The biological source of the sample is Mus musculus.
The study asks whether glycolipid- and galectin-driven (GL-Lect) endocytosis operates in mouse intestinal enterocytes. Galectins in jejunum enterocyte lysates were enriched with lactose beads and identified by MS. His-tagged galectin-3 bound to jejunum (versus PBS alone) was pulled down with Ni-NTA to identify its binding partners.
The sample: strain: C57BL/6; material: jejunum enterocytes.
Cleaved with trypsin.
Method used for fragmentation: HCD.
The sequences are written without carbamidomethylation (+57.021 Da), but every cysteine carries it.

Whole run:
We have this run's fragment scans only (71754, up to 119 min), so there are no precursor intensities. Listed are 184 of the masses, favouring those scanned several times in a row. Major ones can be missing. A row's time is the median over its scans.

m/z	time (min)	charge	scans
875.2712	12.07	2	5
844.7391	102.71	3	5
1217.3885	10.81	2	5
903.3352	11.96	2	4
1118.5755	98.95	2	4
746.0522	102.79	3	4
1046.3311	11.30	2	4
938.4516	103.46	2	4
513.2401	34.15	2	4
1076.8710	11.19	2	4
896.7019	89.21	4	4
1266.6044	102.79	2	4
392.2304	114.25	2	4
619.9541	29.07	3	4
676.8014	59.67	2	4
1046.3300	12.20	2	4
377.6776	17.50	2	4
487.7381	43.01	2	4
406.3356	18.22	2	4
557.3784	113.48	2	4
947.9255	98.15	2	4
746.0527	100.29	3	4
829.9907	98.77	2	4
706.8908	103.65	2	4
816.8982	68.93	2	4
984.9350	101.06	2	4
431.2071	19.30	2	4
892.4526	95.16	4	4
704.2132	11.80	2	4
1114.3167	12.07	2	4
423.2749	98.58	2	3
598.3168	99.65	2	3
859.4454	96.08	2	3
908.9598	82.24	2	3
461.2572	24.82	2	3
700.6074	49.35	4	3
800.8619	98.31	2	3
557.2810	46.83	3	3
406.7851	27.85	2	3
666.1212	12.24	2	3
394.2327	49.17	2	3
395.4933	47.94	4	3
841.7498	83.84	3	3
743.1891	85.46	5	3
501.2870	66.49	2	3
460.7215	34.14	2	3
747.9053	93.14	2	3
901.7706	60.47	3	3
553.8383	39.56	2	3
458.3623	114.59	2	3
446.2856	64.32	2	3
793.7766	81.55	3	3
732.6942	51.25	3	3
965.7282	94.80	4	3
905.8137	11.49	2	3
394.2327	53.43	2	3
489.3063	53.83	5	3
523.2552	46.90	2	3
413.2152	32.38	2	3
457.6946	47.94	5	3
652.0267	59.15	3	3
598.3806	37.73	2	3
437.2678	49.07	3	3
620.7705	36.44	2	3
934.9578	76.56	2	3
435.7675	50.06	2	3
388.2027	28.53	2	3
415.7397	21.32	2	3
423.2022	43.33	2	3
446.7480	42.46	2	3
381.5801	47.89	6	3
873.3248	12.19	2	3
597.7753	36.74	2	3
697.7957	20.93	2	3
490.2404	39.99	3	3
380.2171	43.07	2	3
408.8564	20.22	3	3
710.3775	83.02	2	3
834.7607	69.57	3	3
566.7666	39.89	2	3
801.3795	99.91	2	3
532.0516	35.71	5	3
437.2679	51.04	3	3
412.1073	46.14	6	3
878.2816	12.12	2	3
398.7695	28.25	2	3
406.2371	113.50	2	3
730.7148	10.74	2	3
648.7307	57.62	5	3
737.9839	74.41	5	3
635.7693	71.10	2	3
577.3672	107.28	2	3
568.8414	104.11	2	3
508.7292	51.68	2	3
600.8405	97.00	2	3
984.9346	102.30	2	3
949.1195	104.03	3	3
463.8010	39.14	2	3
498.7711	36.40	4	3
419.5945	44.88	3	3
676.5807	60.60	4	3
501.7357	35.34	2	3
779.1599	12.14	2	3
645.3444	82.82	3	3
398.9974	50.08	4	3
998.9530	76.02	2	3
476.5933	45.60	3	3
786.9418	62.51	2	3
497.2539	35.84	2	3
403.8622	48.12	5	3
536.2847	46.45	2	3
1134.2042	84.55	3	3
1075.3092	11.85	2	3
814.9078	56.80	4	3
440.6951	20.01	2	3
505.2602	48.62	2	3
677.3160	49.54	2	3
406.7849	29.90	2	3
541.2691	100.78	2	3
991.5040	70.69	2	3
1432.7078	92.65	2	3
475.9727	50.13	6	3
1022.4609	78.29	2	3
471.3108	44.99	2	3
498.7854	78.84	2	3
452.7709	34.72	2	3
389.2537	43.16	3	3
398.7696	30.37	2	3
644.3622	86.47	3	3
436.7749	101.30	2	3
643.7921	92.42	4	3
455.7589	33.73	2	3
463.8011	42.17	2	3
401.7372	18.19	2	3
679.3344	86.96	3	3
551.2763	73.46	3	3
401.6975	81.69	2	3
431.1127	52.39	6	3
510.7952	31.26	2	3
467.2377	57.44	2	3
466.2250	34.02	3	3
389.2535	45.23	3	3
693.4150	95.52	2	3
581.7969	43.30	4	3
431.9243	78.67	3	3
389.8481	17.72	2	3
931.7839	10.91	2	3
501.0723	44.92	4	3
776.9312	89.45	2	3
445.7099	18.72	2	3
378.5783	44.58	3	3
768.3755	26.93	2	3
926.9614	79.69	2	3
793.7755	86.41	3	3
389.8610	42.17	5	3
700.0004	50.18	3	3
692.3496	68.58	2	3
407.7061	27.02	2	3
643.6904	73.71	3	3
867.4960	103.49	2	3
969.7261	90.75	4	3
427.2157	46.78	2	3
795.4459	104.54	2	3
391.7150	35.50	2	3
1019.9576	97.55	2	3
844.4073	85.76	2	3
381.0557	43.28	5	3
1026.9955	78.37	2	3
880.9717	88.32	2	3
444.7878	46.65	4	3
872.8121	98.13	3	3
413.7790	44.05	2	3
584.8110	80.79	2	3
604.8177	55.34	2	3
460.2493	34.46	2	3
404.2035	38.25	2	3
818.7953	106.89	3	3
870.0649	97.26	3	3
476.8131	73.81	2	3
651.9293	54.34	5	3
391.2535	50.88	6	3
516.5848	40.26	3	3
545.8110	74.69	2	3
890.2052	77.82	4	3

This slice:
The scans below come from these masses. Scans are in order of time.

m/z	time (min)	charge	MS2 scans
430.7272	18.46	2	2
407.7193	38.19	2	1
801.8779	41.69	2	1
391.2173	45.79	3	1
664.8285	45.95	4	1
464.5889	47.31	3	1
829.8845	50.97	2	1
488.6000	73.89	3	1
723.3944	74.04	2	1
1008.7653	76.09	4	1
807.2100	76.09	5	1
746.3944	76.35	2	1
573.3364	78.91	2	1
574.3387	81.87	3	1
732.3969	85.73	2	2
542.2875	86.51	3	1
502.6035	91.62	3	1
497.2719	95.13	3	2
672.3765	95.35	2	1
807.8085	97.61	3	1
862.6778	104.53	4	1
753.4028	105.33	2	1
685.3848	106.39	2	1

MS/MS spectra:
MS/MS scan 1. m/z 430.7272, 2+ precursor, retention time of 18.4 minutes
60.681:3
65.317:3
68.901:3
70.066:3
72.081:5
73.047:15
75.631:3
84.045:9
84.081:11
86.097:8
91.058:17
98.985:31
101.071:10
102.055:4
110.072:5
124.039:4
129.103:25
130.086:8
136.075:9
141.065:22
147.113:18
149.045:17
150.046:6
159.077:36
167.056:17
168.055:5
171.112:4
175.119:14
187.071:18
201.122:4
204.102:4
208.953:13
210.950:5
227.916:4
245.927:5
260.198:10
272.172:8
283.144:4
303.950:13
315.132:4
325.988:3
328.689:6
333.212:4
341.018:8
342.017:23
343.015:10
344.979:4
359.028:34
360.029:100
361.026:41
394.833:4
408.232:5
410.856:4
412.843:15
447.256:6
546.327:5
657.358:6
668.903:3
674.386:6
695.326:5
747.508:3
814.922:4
Proposed sequence: GEQVNSVK
Match confidence: 99%
Peak identities: 159.08 -> a2; 129.10 -> y1-H2O; 147.11 -> y1; 187.07 -> b2; 84.08 -> imm(K-NH3); 101.07 -> imm(Q); 84.05 -> imm(E-H2O); 130.09 -> y1-NH3; 674.39 -> y6; 328.69 -> y6-H2O 2+; 657.36 -> y6-NH3; 447.26 -> y4; 546.33 -> y5; 72.08 -> imm(V); 333.21 -> y3; 102.06 -> imm(E); 315.13 -> b3

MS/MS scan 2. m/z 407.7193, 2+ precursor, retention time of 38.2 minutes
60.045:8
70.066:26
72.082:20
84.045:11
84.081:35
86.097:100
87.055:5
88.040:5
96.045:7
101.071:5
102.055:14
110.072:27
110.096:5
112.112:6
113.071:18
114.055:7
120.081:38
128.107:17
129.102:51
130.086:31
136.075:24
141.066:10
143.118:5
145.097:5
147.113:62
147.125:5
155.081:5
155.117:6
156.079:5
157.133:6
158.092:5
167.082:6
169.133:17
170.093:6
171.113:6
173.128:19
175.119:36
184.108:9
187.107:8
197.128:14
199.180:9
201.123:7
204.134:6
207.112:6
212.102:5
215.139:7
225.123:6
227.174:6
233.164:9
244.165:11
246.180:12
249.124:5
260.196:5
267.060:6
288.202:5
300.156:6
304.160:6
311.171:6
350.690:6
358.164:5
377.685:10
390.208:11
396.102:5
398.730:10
Proposed sequence: (+26.02)-NADELVK
Match confidence: 85%
Other possibilities: other (15%)
Peak identities: 86.10 -> imm(L/I); 147.11 -> y1; 129.10 -> y1-H2O; 84.08 -> imm(K-NH3); 130.09 -> y1-NH3; 72.08 -> imm(V); 113.07 -> a1; 102.06 -> imm(E); 246.18 -> y2; 84.05 -> imm(E-H2O); 141.07 -> b1; 184.11 -> a2; 358.16 -> internal DEL; 212.10 -> b2; 87.06 -> imm(N); 88.04 -> imm(D)

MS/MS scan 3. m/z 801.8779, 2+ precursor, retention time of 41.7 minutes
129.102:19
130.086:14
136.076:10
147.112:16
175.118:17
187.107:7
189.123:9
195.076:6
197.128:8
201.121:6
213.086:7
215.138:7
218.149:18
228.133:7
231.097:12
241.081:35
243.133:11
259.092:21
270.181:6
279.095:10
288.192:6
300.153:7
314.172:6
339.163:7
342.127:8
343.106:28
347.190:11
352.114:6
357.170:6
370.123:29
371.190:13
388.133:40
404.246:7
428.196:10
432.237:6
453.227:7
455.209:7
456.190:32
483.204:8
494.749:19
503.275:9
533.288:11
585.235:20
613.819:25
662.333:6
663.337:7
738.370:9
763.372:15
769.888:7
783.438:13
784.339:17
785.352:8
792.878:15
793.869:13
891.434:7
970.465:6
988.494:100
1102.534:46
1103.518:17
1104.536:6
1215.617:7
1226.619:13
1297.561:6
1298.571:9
Proposed sequence: EEEINPQTEEGSIK
Match confidence: 99%
Peak identities: 988.49 -> y9; 1102.53 -> y10; 388.13 -> b3; 241.08 -> b2-H2O; 370.12 -> b3-H2O; 259.09 -> b2; 494.75 -> y9 2+; 129.10 -> y1-H2O; 147.11 -> y1; 130.09 -> y1-NH3; 231.10 -> a2; 243.13 -> internal EI; 533.29 -> y5; 483.20 -> b4-H2O; 1215.62 -> y11; 215.14 -> internal EI-CO; 404.25 -> y4; 228.13 -> internal IN; 891.43 -> y8; 662.33 -> y6; 201.12 -> internal SI

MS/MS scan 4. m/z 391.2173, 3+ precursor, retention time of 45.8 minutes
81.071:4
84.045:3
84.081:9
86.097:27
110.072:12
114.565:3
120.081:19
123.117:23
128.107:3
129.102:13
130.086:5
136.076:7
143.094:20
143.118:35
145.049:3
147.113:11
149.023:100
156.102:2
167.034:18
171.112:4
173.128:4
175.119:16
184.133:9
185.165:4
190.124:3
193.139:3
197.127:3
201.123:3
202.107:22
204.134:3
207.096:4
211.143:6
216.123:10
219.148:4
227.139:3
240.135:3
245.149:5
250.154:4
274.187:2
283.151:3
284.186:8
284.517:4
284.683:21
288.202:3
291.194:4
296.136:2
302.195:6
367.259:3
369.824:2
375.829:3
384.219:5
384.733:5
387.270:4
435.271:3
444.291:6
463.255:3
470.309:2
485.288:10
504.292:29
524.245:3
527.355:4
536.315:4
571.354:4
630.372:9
Proposed sequence: VFTGHWAVVR
Match confidence: 90%
Peak identities: 120.08 -> imm(F); 175.12 -> y1; 110.07 -> imm(H); 630.37 -> y5; 444.29 -> y4; 384.22 -> y6 2+; 219.15 -> a2; 463.26 -> y8 2+; 274.19 -> y2

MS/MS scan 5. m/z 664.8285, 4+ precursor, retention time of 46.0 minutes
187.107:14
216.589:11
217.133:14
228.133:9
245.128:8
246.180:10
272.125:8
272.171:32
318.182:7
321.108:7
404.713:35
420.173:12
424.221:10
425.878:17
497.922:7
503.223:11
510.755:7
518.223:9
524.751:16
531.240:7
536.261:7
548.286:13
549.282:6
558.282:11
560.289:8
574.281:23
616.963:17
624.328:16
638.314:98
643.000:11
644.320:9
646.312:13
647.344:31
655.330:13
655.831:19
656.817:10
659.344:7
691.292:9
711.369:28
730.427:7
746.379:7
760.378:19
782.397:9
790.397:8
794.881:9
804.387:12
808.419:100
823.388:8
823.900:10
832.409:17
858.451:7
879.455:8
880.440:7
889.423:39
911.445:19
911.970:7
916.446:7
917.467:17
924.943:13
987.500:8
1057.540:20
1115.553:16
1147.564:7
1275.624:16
Proposed sequence: RYEVPHEHVQPFSGNAPSSLNYK
Match confidence: 99%
Peak identities: 808.42 -> y7; 638.31 -> b10 2+; 889.42 -> b15 2+; 404.71 -> y7 2+; 711.37 -> y6; 574.28 -> b9 2+; 760.38 -> b12 2+; 911.45 -> b7; 425.88 -> b10 3+; 832.41 -> b14 2+; 616.96 -> b16 3+; 524.75 -> b8 2+; 624.33 -> y5; 1275.62 -> b10; 217.13 -> internal PF-CO; 548.29 -> b4; 924.94 -> b16 2+; 503.22 -> internal PFSGN; 823.90 -> b14-NH3 2+; 424.22 -> y3; 228.13 -> internal VQ; 782.40 -> b6; 794.88 -> b13-H2O 2+; 879.46 -> y8; 245.13 -> internal PF; 823.39 -> b14-H2O 2+; 1147.56 -> b9; 536.26 -> b13 3+
Another precursor seems to contribute: DVGAETLLHSCK, 2+, precursor 665.33. Ions: 272.13 -> b3; 644.32 -> y5; 858.45 -> y7; 1115.55 -> y10

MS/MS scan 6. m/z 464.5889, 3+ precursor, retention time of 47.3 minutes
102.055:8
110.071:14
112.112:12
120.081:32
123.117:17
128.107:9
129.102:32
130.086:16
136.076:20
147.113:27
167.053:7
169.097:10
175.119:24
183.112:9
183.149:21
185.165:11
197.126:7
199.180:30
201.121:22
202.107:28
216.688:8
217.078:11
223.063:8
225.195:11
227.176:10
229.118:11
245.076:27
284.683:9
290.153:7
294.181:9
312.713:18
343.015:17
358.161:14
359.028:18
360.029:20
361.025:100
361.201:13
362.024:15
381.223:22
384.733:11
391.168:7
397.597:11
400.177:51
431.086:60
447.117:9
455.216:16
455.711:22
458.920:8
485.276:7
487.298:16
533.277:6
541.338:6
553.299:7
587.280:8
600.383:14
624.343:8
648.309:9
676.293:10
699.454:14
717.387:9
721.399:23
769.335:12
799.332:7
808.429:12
Proposed sequence: LLDELSPATAPHK
Match confidence: 99%
Peak identities: 129.10 -> y1-H2O; 199.18 -> a2; 147.11 -> y1; 721.40 -> y7; 381.22 -> y3; 130.09 -> y1-NH3; 110.07 -> imm(H); 361.20 -> y7 2+; 808.43 -> y8; 227.18 -> b2; 624.34 -> y6; 102.06 -> imm(E); 458.92 -> prec-NH3 3+; 553.30 -> y5

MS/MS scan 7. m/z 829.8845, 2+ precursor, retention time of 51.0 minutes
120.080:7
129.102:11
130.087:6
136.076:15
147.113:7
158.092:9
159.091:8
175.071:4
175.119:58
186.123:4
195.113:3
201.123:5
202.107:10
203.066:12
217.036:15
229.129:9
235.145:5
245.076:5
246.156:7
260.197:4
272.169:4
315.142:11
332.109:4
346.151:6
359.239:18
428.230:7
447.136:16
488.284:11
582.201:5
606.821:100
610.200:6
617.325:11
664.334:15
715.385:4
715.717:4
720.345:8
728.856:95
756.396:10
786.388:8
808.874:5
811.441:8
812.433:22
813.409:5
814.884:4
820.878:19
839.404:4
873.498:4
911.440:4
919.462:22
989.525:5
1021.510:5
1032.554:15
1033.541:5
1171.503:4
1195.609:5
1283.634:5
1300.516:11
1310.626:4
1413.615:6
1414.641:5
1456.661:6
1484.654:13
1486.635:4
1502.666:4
Proposed sequence: SDEDYLYREELAR
Match confidence: 99%
Peak identities: 606.82 -> y9 2+; 728.86 -> y11 2+; 175.12 -> y1; 919.46 -> y7-NH3; 820.88 -> prec-H2O 2+; 359.24 -> y3; 447.14 -> b4; 664.33 -> y10 2+; 136.08 -> imm(Y); 1032.55 -> y8-NH3; 1484.65 -> b12; 203.07 -> b2; 488.28 -> y4; 617.33 -> y5; 756.40 -> y6-NH3; 229.13 -> y2-NH3; 158.09 -> y1-NH3; 720.35 -> y11-NH3 2+; 246.16 -> y2; 1456.66 -> a12; 610.20 -> b5; 1413.62 -> b11; 582.20 -> a5; 245.08 -> internal DE; 1195.61 -> y9-NH3; 332.11 -> b3; 1310.63 -> y10-NH3; 175.07 -> a2

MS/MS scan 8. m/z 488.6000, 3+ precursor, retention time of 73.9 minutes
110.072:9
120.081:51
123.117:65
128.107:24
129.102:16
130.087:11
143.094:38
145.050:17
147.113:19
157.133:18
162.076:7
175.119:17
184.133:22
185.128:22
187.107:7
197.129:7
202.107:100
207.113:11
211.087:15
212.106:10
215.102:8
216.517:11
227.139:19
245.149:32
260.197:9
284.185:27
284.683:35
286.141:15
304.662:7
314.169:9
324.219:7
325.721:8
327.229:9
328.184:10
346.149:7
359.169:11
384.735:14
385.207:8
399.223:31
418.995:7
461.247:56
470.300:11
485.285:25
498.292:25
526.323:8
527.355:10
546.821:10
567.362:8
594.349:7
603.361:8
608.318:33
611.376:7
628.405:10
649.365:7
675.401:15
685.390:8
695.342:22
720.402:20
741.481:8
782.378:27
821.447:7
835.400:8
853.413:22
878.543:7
Proposed sequence: LAVDVIASSFGQTR
Match confidence: 99%
Peak identities: 461.25 -> y4; 120.08 -> imm(F); 608.32 -> y5; 399.22 -> b4; 782.38 -> y7; 498.29 -> b5; 695.34 -> y6; 185.13 -> b2; 853.41 -> y8; 157.13 -> a2; 175.12 -> y1; 286.14 -> internal AVD; 470.30 -> a5; 314.17 -> internal VDV; 835.40 -> y8-H2O; 385.21 -> internal AVDV; 304.66 -> y5 2+; 611.38 -> b6

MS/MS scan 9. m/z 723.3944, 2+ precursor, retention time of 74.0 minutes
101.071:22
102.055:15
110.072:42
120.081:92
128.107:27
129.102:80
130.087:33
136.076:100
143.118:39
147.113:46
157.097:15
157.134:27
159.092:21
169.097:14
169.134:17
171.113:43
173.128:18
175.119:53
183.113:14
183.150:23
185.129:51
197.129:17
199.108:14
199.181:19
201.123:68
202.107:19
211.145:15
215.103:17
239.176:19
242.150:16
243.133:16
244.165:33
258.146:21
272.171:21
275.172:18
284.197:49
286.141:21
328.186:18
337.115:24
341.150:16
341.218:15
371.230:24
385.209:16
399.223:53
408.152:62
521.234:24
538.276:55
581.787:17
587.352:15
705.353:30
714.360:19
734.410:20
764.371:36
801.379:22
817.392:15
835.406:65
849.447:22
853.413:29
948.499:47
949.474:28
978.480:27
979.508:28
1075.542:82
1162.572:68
Proposed sequence: LAVDVIAS(-18.01)SFGQTR
Match confidence: 30%
Other possibilities: LAVDVIASS(-18.01)FGQTR (30%); LAVDVIASSFGQT(-18.01)R (25%)
Positional isomers that this scan does not fully resolve.
Peak identities for the first candidate: 120.08 -> imm(F); 1162.57 -> y11; 835.41 -> y8; 399.22 -> b4; 175.12 -> y1; 185.13 -> b2; 284.20 -> b3; 948.50 -> y9; 764.37 -> y7; 157.13 -> a2; 371.23 -> a4; 101.07 -> imm(Q); 286.14 -> internal AVD; 328.19 -> internal DVI; 581.79 -> y11 2+; 385.21 -> internal AVDV; 817.39 -> y8-H2O

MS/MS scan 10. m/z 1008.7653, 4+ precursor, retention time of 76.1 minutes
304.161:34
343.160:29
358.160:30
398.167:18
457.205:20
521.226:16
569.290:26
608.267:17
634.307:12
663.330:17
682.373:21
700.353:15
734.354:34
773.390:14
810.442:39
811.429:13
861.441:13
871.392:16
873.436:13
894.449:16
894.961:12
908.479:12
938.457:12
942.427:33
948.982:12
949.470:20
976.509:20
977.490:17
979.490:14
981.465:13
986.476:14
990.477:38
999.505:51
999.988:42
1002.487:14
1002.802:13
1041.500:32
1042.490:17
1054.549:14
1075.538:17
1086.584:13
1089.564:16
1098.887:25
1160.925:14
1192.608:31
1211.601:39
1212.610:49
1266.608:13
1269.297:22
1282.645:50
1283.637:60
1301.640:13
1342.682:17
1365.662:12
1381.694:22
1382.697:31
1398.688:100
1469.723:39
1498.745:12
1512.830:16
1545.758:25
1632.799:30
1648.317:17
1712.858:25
Proposed sequence: NIDNPAIADIYTEHAHQVVVAKYAPSGFYIASGDISGK
Match confidence: 60%
Other possibilities: other (40%)
Peak identities: 1398.69 -> y14; 1283.64 -> b12-H2O; 1469.72 -> y15; 734.35 -> y8; 1192.61 -> y34 3+; 1632.80 -> y16; 343.16 -> b3; 1098.89 -> y31 3+; 457.21 -> b4; 398.17 -> internal DNPA; 608.27 -> b6-NH3; 663.33 -> y7; 1301.64 -> b12

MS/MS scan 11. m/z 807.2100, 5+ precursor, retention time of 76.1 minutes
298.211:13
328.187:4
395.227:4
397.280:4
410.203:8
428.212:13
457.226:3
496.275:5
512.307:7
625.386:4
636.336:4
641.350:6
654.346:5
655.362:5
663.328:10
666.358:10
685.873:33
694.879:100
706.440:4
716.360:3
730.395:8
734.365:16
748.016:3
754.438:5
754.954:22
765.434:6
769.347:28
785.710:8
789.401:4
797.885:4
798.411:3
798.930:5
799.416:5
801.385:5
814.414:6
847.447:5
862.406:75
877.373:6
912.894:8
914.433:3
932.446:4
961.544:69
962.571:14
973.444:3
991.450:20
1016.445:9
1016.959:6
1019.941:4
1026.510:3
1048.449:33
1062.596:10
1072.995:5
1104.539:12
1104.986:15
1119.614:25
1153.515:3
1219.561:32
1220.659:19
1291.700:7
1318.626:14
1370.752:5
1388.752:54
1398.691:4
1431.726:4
Proposed sequence: NIDNPAIADIYTEHAHQVVVAKYAPSGFYIASGDISGK
Match confidence: 60%
Other possibilities: other (40%)
Peak identities: 734.37 -> y8; 663.33 -> y7; 847.45 -> y9; 1398.69 -> y14; 716.36 -> y8-H2O

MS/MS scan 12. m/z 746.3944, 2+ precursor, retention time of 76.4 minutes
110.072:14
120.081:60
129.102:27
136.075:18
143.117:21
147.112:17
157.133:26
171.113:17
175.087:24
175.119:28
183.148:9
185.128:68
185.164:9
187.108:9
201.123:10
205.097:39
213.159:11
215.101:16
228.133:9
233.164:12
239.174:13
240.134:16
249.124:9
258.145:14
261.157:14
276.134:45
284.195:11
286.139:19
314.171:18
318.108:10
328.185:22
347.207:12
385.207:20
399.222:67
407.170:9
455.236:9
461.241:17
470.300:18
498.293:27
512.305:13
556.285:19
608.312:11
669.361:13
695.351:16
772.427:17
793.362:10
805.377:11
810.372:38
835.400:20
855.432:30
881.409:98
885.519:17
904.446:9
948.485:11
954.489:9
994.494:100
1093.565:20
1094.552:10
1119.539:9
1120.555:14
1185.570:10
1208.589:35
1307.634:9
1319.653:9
Relative to scan 8, the neutral mass is about 28.00 Da heavier. Recurring here: scan 8's b2, b4, b5, y1, y4, y5 and y6. Moved by the same mass: scan 8's y7 to 810.37, y8 to 881.41.
Proposed sequence: LAVDVIAS(+27.99)SFGQTR
Match confidence: 85%
Other possibilities: other (15%)
Peak identities: 994.49 -> y9; 881.41 -> y8; 185.13 -> b2; 399.22 -> b4; 120.08 -> imm(F); 205.10 -> internal FG; 810.37 -> y7; 1208.59 -> y11; 175.12 -> y1; 498.29 -> b5; 157.13 -> a2; 328.19 -> internal DVI; 143.12 -> internal AV-CO; 385.21 -> internal AVDV; 1093.57 -> y10; 286.14 -> internal AVD; 314.17 -> internal VDV; 171.11 -> internal AV; 461.24 -> y4; 695.35 -> y6; 215.10 -> internal VD; 284.20 -> b3; 608.31 -> y5; 213.16 -> internal VI; 187.11 -> internal VD-CO; 185.16 -> internal VI-CO

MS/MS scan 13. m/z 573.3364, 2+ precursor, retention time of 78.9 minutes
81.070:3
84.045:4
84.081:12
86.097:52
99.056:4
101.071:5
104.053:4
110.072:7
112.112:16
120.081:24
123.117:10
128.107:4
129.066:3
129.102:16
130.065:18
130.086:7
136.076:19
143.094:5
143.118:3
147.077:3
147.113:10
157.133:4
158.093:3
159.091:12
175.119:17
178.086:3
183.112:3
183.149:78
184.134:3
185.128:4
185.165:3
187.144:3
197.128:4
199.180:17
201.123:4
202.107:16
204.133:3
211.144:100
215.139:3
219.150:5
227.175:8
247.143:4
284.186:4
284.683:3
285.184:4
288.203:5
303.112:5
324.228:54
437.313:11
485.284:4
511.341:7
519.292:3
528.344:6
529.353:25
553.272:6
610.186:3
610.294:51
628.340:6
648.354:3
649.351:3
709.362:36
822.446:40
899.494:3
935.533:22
Proposed sequence: (+26.02)-ALILVGGYGTR
Match confidence: 85%
Other possibilities: other (15%)
Peak identities: 211.14 -> b2; 183.15 -> a2; 324.23 -> b3; 86.10 -> imm(L/I); 610.29 -> y6; 822.45 -> y8; 709.36 -> y7; 935.53 -> y9; 136.08 -> imm(Y); 199.18 -> internal LI-CO; 175.12 -> y1; 437.31 -> b4; 227.18 -> internal LI; 553.27 -> y5; 158.09 -> y1-NH3

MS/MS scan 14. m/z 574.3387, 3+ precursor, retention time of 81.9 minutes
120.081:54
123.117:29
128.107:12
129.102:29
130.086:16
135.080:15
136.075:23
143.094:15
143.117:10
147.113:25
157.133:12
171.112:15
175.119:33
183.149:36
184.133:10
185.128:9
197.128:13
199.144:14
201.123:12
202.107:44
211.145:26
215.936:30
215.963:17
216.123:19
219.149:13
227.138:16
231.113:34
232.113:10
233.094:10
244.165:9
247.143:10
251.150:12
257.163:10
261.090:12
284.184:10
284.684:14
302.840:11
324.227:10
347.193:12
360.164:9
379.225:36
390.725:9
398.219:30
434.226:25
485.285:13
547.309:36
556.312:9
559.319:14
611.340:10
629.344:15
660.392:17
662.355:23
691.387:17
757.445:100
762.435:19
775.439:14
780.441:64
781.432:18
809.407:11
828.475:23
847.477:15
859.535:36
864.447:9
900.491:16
Proposed sequence: IHFPITALAPIISAEK
Match confidence: 99%
Peak identities: 757.45 -> y7; 780.44 -> b7; 120.08 -> imm(F); 379.23 -> y7 2+; 547.31 -> y5; 398.22 -> b3; 129.10 -> y1-H2O; 147.11 -> y1; 434.23 -> y4; 828.48 -> y8; 762.44 -> b7-H2O; 660.39 -> y6; 691.39 -> b6-H2O; 130.09 -> y1-NH3; 251.15 -> b2; 347.19 -> y3; 324.23 -> internal PII; 611.34 -> internal PIISAE; 390.73 -> b7 2+

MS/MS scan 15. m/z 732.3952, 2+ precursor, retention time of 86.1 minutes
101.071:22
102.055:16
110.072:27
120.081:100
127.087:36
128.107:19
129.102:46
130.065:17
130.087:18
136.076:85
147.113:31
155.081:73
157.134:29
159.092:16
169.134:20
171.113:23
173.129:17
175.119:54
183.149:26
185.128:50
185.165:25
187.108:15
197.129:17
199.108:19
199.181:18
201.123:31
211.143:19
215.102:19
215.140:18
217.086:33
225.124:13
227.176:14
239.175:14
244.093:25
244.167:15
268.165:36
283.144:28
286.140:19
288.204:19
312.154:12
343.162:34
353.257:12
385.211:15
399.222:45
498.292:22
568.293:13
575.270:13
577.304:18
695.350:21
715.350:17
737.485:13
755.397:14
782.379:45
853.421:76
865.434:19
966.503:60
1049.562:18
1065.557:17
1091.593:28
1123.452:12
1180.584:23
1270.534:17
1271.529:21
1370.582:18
Same neutral mass as scan 8, in a different charge state, but 12 min later. The peaks in common include that scan's b2, b4, b5, y1, y6, y7 and y8.
Proposed sequence: LAVDVIASSFGQTR
Match confidence: 99%
Peak identities: 120.08 -> imm(F); 853.42 -> y8; 966.50 -> y9; 175.12 -> y1; 185.13 -> b2; 399.22 -> b4; 782.38 -> y7; 157.13 -> a2; 1180.58 -> y11; 101.07 -> imm(Q); 498.29 -> b5; 695.35 -> y6; 286.14 -> internal AVD; 1065.56 -> y10

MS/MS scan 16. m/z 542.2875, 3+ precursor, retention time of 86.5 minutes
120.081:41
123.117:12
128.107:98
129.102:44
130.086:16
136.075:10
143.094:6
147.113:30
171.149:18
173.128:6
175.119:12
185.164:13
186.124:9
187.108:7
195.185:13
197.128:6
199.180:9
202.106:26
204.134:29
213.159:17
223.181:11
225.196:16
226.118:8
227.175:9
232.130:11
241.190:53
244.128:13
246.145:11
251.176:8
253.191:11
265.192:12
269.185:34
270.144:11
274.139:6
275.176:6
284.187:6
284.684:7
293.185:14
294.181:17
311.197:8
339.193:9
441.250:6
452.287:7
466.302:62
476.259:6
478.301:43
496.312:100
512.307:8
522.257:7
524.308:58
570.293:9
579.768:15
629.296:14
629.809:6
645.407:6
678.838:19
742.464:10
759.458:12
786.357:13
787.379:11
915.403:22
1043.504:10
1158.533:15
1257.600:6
Proposed sequence: (+42.01)-LLVVDKETDEFFK
Match confidence: 65%
Other possibilities: other (35%)
Peak identities: 128.11 -> a1; 241.19 -> a2; 129.10 -> y1-H2O; 120.08 -> imm(F); 269.19 -> b2; 147.11 -> y1; 915.40 -> y7; 678.84 -> y11 2+; 294.18 -> y2; 130.09 -> y1-NH3; 579.77 -> y9 2+; 1158.53 -> y9; 629.30 -> y10 2+; 1043.50 -> y8; 570.29 -> y4; 251.18 -> b2-H2O; 522.26 -> y8 2+; 1257.60 -> y10; 441.25 -> y3

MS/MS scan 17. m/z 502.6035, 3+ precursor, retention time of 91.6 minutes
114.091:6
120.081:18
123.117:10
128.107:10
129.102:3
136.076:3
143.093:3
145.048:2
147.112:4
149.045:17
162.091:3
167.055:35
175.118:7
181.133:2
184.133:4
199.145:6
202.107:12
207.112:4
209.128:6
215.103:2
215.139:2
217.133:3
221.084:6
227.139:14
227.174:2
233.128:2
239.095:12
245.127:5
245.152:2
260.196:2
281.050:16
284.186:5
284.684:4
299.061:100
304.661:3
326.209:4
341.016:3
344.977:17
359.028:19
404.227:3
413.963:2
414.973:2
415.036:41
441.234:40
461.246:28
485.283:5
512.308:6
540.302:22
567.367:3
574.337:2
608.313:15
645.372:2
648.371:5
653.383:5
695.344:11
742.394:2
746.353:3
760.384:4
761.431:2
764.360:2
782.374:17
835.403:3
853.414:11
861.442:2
Against scan 8, this peptide measures about 42.01 Da heavier. Recurring here: scan 8's y1, y4, y5, y5 2+, y6, y7 and y8. Shifted by that mass: that scan's b2 to 227.14, b4 to 441.23, b5 to 540.30, b6 to 653.38.
Proposed sequence: (+42.01)-LAVDVIASSFGQTR
Match confidence: 90%
Peak identities: 441.23 -> b4; 461.25 -> y4; 540.30 -> b5; 120.08 -> imm(F); 782.37 -> y7; 608.31 -> y5; 227.14 -> b2; 853.41 -> y8; 695.34 -> y6; 128.11 -> a1; 175.12 -> y1; 199.15 -> a2; 512.31 -> a5; 209.13 -> b2-H2O; 653.38 -> b6; 326.21 -> b3; 404.23 -> y3; 835.40 -> y8-H2O; 304.66 -> y5 2+; 764.36 -> y7-H2O

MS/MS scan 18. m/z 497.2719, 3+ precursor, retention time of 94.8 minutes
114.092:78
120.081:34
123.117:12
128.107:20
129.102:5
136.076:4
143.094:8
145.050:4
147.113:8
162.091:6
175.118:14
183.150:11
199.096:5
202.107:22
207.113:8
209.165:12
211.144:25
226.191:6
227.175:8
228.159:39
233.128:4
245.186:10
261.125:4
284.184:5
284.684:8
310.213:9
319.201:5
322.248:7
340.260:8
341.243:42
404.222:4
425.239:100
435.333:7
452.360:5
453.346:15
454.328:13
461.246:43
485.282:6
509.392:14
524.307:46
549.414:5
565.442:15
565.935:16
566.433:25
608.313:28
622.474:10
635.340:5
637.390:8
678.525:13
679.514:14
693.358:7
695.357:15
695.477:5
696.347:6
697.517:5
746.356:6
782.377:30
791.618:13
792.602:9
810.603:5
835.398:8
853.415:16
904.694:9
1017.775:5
Compared with scan 8, this peptide measures about 26.02 Da heavier. The peaks in common include scan 8's y1, y4, y5, y7 and y8. Shifted by that mass: scan 8's b2 to 211.14, b4 to 425.24, b5 to 524.31, b6 to 637.39.
Proposed sequence: (+26.02)-LAVDVIASSFGQTR
Match confidence: 90%
Peak identities: 425.24 -> b4; 524.31 -> b5; 461.25 -> y4; 120.08 -> imm(F); 782.38 -> y7; 608.31 -> y5; 211.14 -> b2; 853.42 -> y8; 175.12 -> y1; 183.15 -> a2; 310.21 -> b3; 637.39 -> b6; 835.40 -> y8-H2O; 404.22 -> y3

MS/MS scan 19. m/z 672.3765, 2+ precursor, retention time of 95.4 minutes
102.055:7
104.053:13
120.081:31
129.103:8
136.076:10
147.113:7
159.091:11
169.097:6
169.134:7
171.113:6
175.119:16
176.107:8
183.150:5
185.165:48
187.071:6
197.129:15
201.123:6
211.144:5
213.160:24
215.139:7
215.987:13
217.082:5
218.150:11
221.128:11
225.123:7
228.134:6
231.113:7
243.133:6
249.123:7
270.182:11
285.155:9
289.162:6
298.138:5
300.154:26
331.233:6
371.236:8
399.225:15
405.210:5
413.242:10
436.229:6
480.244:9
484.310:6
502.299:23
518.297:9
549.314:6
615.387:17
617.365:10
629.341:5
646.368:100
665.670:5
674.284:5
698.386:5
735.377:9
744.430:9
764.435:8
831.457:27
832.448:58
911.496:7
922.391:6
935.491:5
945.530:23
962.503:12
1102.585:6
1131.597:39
Proposed sequence: VLGELWPLFGGR
Match confidence: 99%
Peak identities: 646.37 -> y6; 832.45 -> y7; 185.17 -> a2; 1131.60 -> y10; 120.08 -> imm(F); 300.15 -> internal LGE; 213.16 -> b2; 945.53 -> y8; 175.12 -> y1; 399.23 -> b4; 159.09 -> imm(W); 270.18 -> b3; 413.24 -> internal LGEL; 102.06 -> imm(E); 215.14 -> internal EL-CO; 225.12 -> internal EL-H2O; 171.11 -> internal LG; 187.07 -> internal GE; 549.31 -> y5; 289.16 -> y3; 436.23 -> y4; 243.13 -> internal EL; 183.15 -> internal PL-CO; 698.39 -> b6; 629.34 -> y6-NH3; 211.14 -> internal PL
Another precursor seems to contribute: FTLSCTETLMSELGNIAK, 3+, precursor 672.33. Ions: 147.11 -> y1; 218.15 -> y2; 249.12 -> b2; 331.23 -> y3; 502.30 -> y5; 615.39 -> y6; 744.43 -> y7; 831.46 -> y8; 962.50 -> y9

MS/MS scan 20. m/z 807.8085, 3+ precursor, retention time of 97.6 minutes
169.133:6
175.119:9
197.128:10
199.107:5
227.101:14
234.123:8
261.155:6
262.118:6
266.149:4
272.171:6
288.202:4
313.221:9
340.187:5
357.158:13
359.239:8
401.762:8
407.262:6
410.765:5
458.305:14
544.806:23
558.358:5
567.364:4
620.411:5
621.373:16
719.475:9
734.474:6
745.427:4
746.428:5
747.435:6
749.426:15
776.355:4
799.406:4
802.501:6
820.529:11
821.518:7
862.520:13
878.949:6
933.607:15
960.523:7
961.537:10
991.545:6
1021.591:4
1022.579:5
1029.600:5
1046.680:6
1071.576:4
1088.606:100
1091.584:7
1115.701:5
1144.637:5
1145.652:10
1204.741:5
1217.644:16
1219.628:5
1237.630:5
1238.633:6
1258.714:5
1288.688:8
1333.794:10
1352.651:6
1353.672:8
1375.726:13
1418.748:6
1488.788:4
Proposed sequence: KLAPPLVTLLSAEPELQYVALR
Match confidence: 99%
Peak identities: 1088.61 -> y9; 544.81 -> y9 2+; 1217.64 -> y10; 621.37 -> y5; 749.43 -> y6; 933.61 -> b9; 227.10 -> internal EP; 458.31 -> y4; 1375.73 -> y12; 862.52 -> y7; 820.53 -> b8; 197.13 -> b4-NH3 2+; 1333.79 -> b13; 175.12 -> y1; 313.22 -> b3; 719.48 -> b7; 1288.69 -> y11; 359.24 -> y3; 401.76 -> b8-H2O 2+; 802.50 -> b8-H2O; 991.55 -> y8; 1046.68 -> b10; 407.26 -> internal PPLV; 199.11 -> internal EP-CO; 558.36 -> b11-H2O 2+; 1204.74 -> b12; 620.41 -> b6; 410.77 -> b8 2+; 340.19 -> internal PEL; 1115.70 -> b11-H2O; 1071.58 -> y9-NH3; 266.15 -> internal APP; 567.36 -> b11 2+; 288.20 -> y2; 1488.79 -> y13

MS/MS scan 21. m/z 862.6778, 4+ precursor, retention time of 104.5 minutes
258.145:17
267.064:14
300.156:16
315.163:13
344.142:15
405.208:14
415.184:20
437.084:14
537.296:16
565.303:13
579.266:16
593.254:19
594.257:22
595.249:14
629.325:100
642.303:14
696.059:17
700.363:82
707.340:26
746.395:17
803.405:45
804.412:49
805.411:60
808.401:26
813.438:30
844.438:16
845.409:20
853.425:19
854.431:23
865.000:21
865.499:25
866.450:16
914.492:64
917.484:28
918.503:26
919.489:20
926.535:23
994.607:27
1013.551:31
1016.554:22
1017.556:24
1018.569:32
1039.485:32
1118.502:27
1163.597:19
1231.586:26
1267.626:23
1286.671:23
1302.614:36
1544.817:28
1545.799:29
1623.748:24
Proposed sequence: SFEANAFHDVLATYGPLDNVCIVTLAPELDR
Match confidence: 90%
Peak identities: 629.33 -> y5; 700.36 -> y6; 914.49 -> y8; 1302.61 -> b12; 1013.55 -> y9; 813.44 -> y7; 1118.50 -> b10; 1231.59 -> b11; 1623.75 -> b15; 1286.67 -> y11; 1267.63 -> b23 2+; 315.16 -> y5 2+

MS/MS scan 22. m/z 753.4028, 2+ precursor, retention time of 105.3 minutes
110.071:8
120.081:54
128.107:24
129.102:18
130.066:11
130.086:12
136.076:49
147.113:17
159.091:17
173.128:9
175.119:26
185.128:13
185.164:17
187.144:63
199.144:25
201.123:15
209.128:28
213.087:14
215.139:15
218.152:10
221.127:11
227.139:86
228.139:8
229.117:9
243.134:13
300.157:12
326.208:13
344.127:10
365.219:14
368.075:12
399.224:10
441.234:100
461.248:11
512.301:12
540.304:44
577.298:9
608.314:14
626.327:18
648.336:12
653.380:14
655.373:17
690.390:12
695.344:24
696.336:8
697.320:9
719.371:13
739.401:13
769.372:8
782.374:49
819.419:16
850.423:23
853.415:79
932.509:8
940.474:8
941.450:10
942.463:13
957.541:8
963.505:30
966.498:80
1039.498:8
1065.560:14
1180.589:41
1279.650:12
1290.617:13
Same neutral mass as scan 17, at another charge, but 14 min later. Recurring here: scan 17's b5, b6, y1, y4, y5, y6, y7 and y8.
Proposed sequence: (+42.01)-LAVDVIASSFGQTR
Match confidence: 85%
Other possibilities: other (15%)
Peak identities: 441.23 -> b4; 227.14 -> b2; 966.50 -> y9; 853.42 -> y8; 120.08 -> imm(F); 782.37 -> y7; 540.30 -> b5; 1180.59 -> y11; 209.13 -> b2-H2O; 175.12 -> y1; 199.14 -> a2; 695.34 -> y6; 128.11 -> a1; 653.38 -> b6; 1065.56 -> y10; 608.31 -> y5; 326.21 -> b3; 185.13 -> internal IA; 1279.65 -> y12; 461.25 -> y4; 399.22 -> internal DVIA

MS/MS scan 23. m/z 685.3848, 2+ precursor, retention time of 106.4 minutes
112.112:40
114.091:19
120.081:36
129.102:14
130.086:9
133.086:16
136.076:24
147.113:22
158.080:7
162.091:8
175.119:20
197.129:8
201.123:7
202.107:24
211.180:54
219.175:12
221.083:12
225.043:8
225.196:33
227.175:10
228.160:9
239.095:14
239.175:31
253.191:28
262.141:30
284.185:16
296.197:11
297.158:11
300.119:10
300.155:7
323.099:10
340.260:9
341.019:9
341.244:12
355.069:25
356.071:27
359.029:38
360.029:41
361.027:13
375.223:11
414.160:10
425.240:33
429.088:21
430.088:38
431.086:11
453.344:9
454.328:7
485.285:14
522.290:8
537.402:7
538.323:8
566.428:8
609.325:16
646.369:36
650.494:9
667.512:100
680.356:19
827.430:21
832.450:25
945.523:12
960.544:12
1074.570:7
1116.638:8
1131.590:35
Compared with scan 19, this peptide measures about 26.02 Da heavier. Shared peaks include that scan's y1, y6, y7, y8 and y10. Shifted by that mass: scan 19's b2 to 239.18, b3 to 296.20, b4 to 425.24.
Proposed sequence: (+26.02)-VLGELWPLFGGR
Match confidence: 85%
Other possibilities: other (15%)
Peak identities: 211.18 -> a2; 646.37 -> y6; 120.08 -> imm(F); 1131.59 -> y10; 425.24 -> b4; 239.18 -> b2; 832.45 -> y7; 175.12 -> y1; 945.52 -> y8; 296.20 -> b3; 538.32 -> b5; 300.16 -> internal LGE; 1074.57 -> y9

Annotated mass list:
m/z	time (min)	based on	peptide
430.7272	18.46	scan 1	GEQVNSVK
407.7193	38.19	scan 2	(+26.02)-NADELVK
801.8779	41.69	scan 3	EEEINPQTEEGSIK
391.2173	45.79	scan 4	VFTGHWAVVR
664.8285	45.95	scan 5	RYEVPHEHVQPFSGNAPSSLNYK
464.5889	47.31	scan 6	LLDELSPATAPHK
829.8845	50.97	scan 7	SDEDYLYREELAR
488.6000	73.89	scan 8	LAVDVIASSFGQTR
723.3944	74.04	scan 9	LAVDVIAS(-18.01)SFGQTR (site uncertain)
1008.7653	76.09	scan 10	NIDNPAIADIYTEHAHQVVVAKYAPSGFYIASGDISGK (uncertain)
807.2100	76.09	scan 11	NIDNPAIADIYTEHAHQVVVAKYAPSGFYIASGDISGK (uncertain)
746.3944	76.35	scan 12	LAVDVIAS(+27.99)SFGQTR
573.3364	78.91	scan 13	(+26.02)-ALILVGGYGTR
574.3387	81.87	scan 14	IHFPITALAPIISAEK
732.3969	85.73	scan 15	LAVDVIASSFGQTR
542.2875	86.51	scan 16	(+42.01)-LLVVDKETDEFFK (uncertain)
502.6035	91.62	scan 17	(+42.01)-LAVDVIASSFGQTR
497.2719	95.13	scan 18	(+26.02)-LAVDVIASSFGQTR
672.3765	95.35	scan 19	VLGELWPLFGGR
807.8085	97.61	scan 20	KLAPPLVTLLSAEPELQYVALR
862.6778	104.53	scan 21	SFEANAFHDVLATYGPLDNVCIVTLAPELDR
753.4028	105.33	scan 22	(+42.01)-LAVDVIASSFGQTR
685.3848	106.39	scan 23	(+26.02)-VLGELWPLFGGR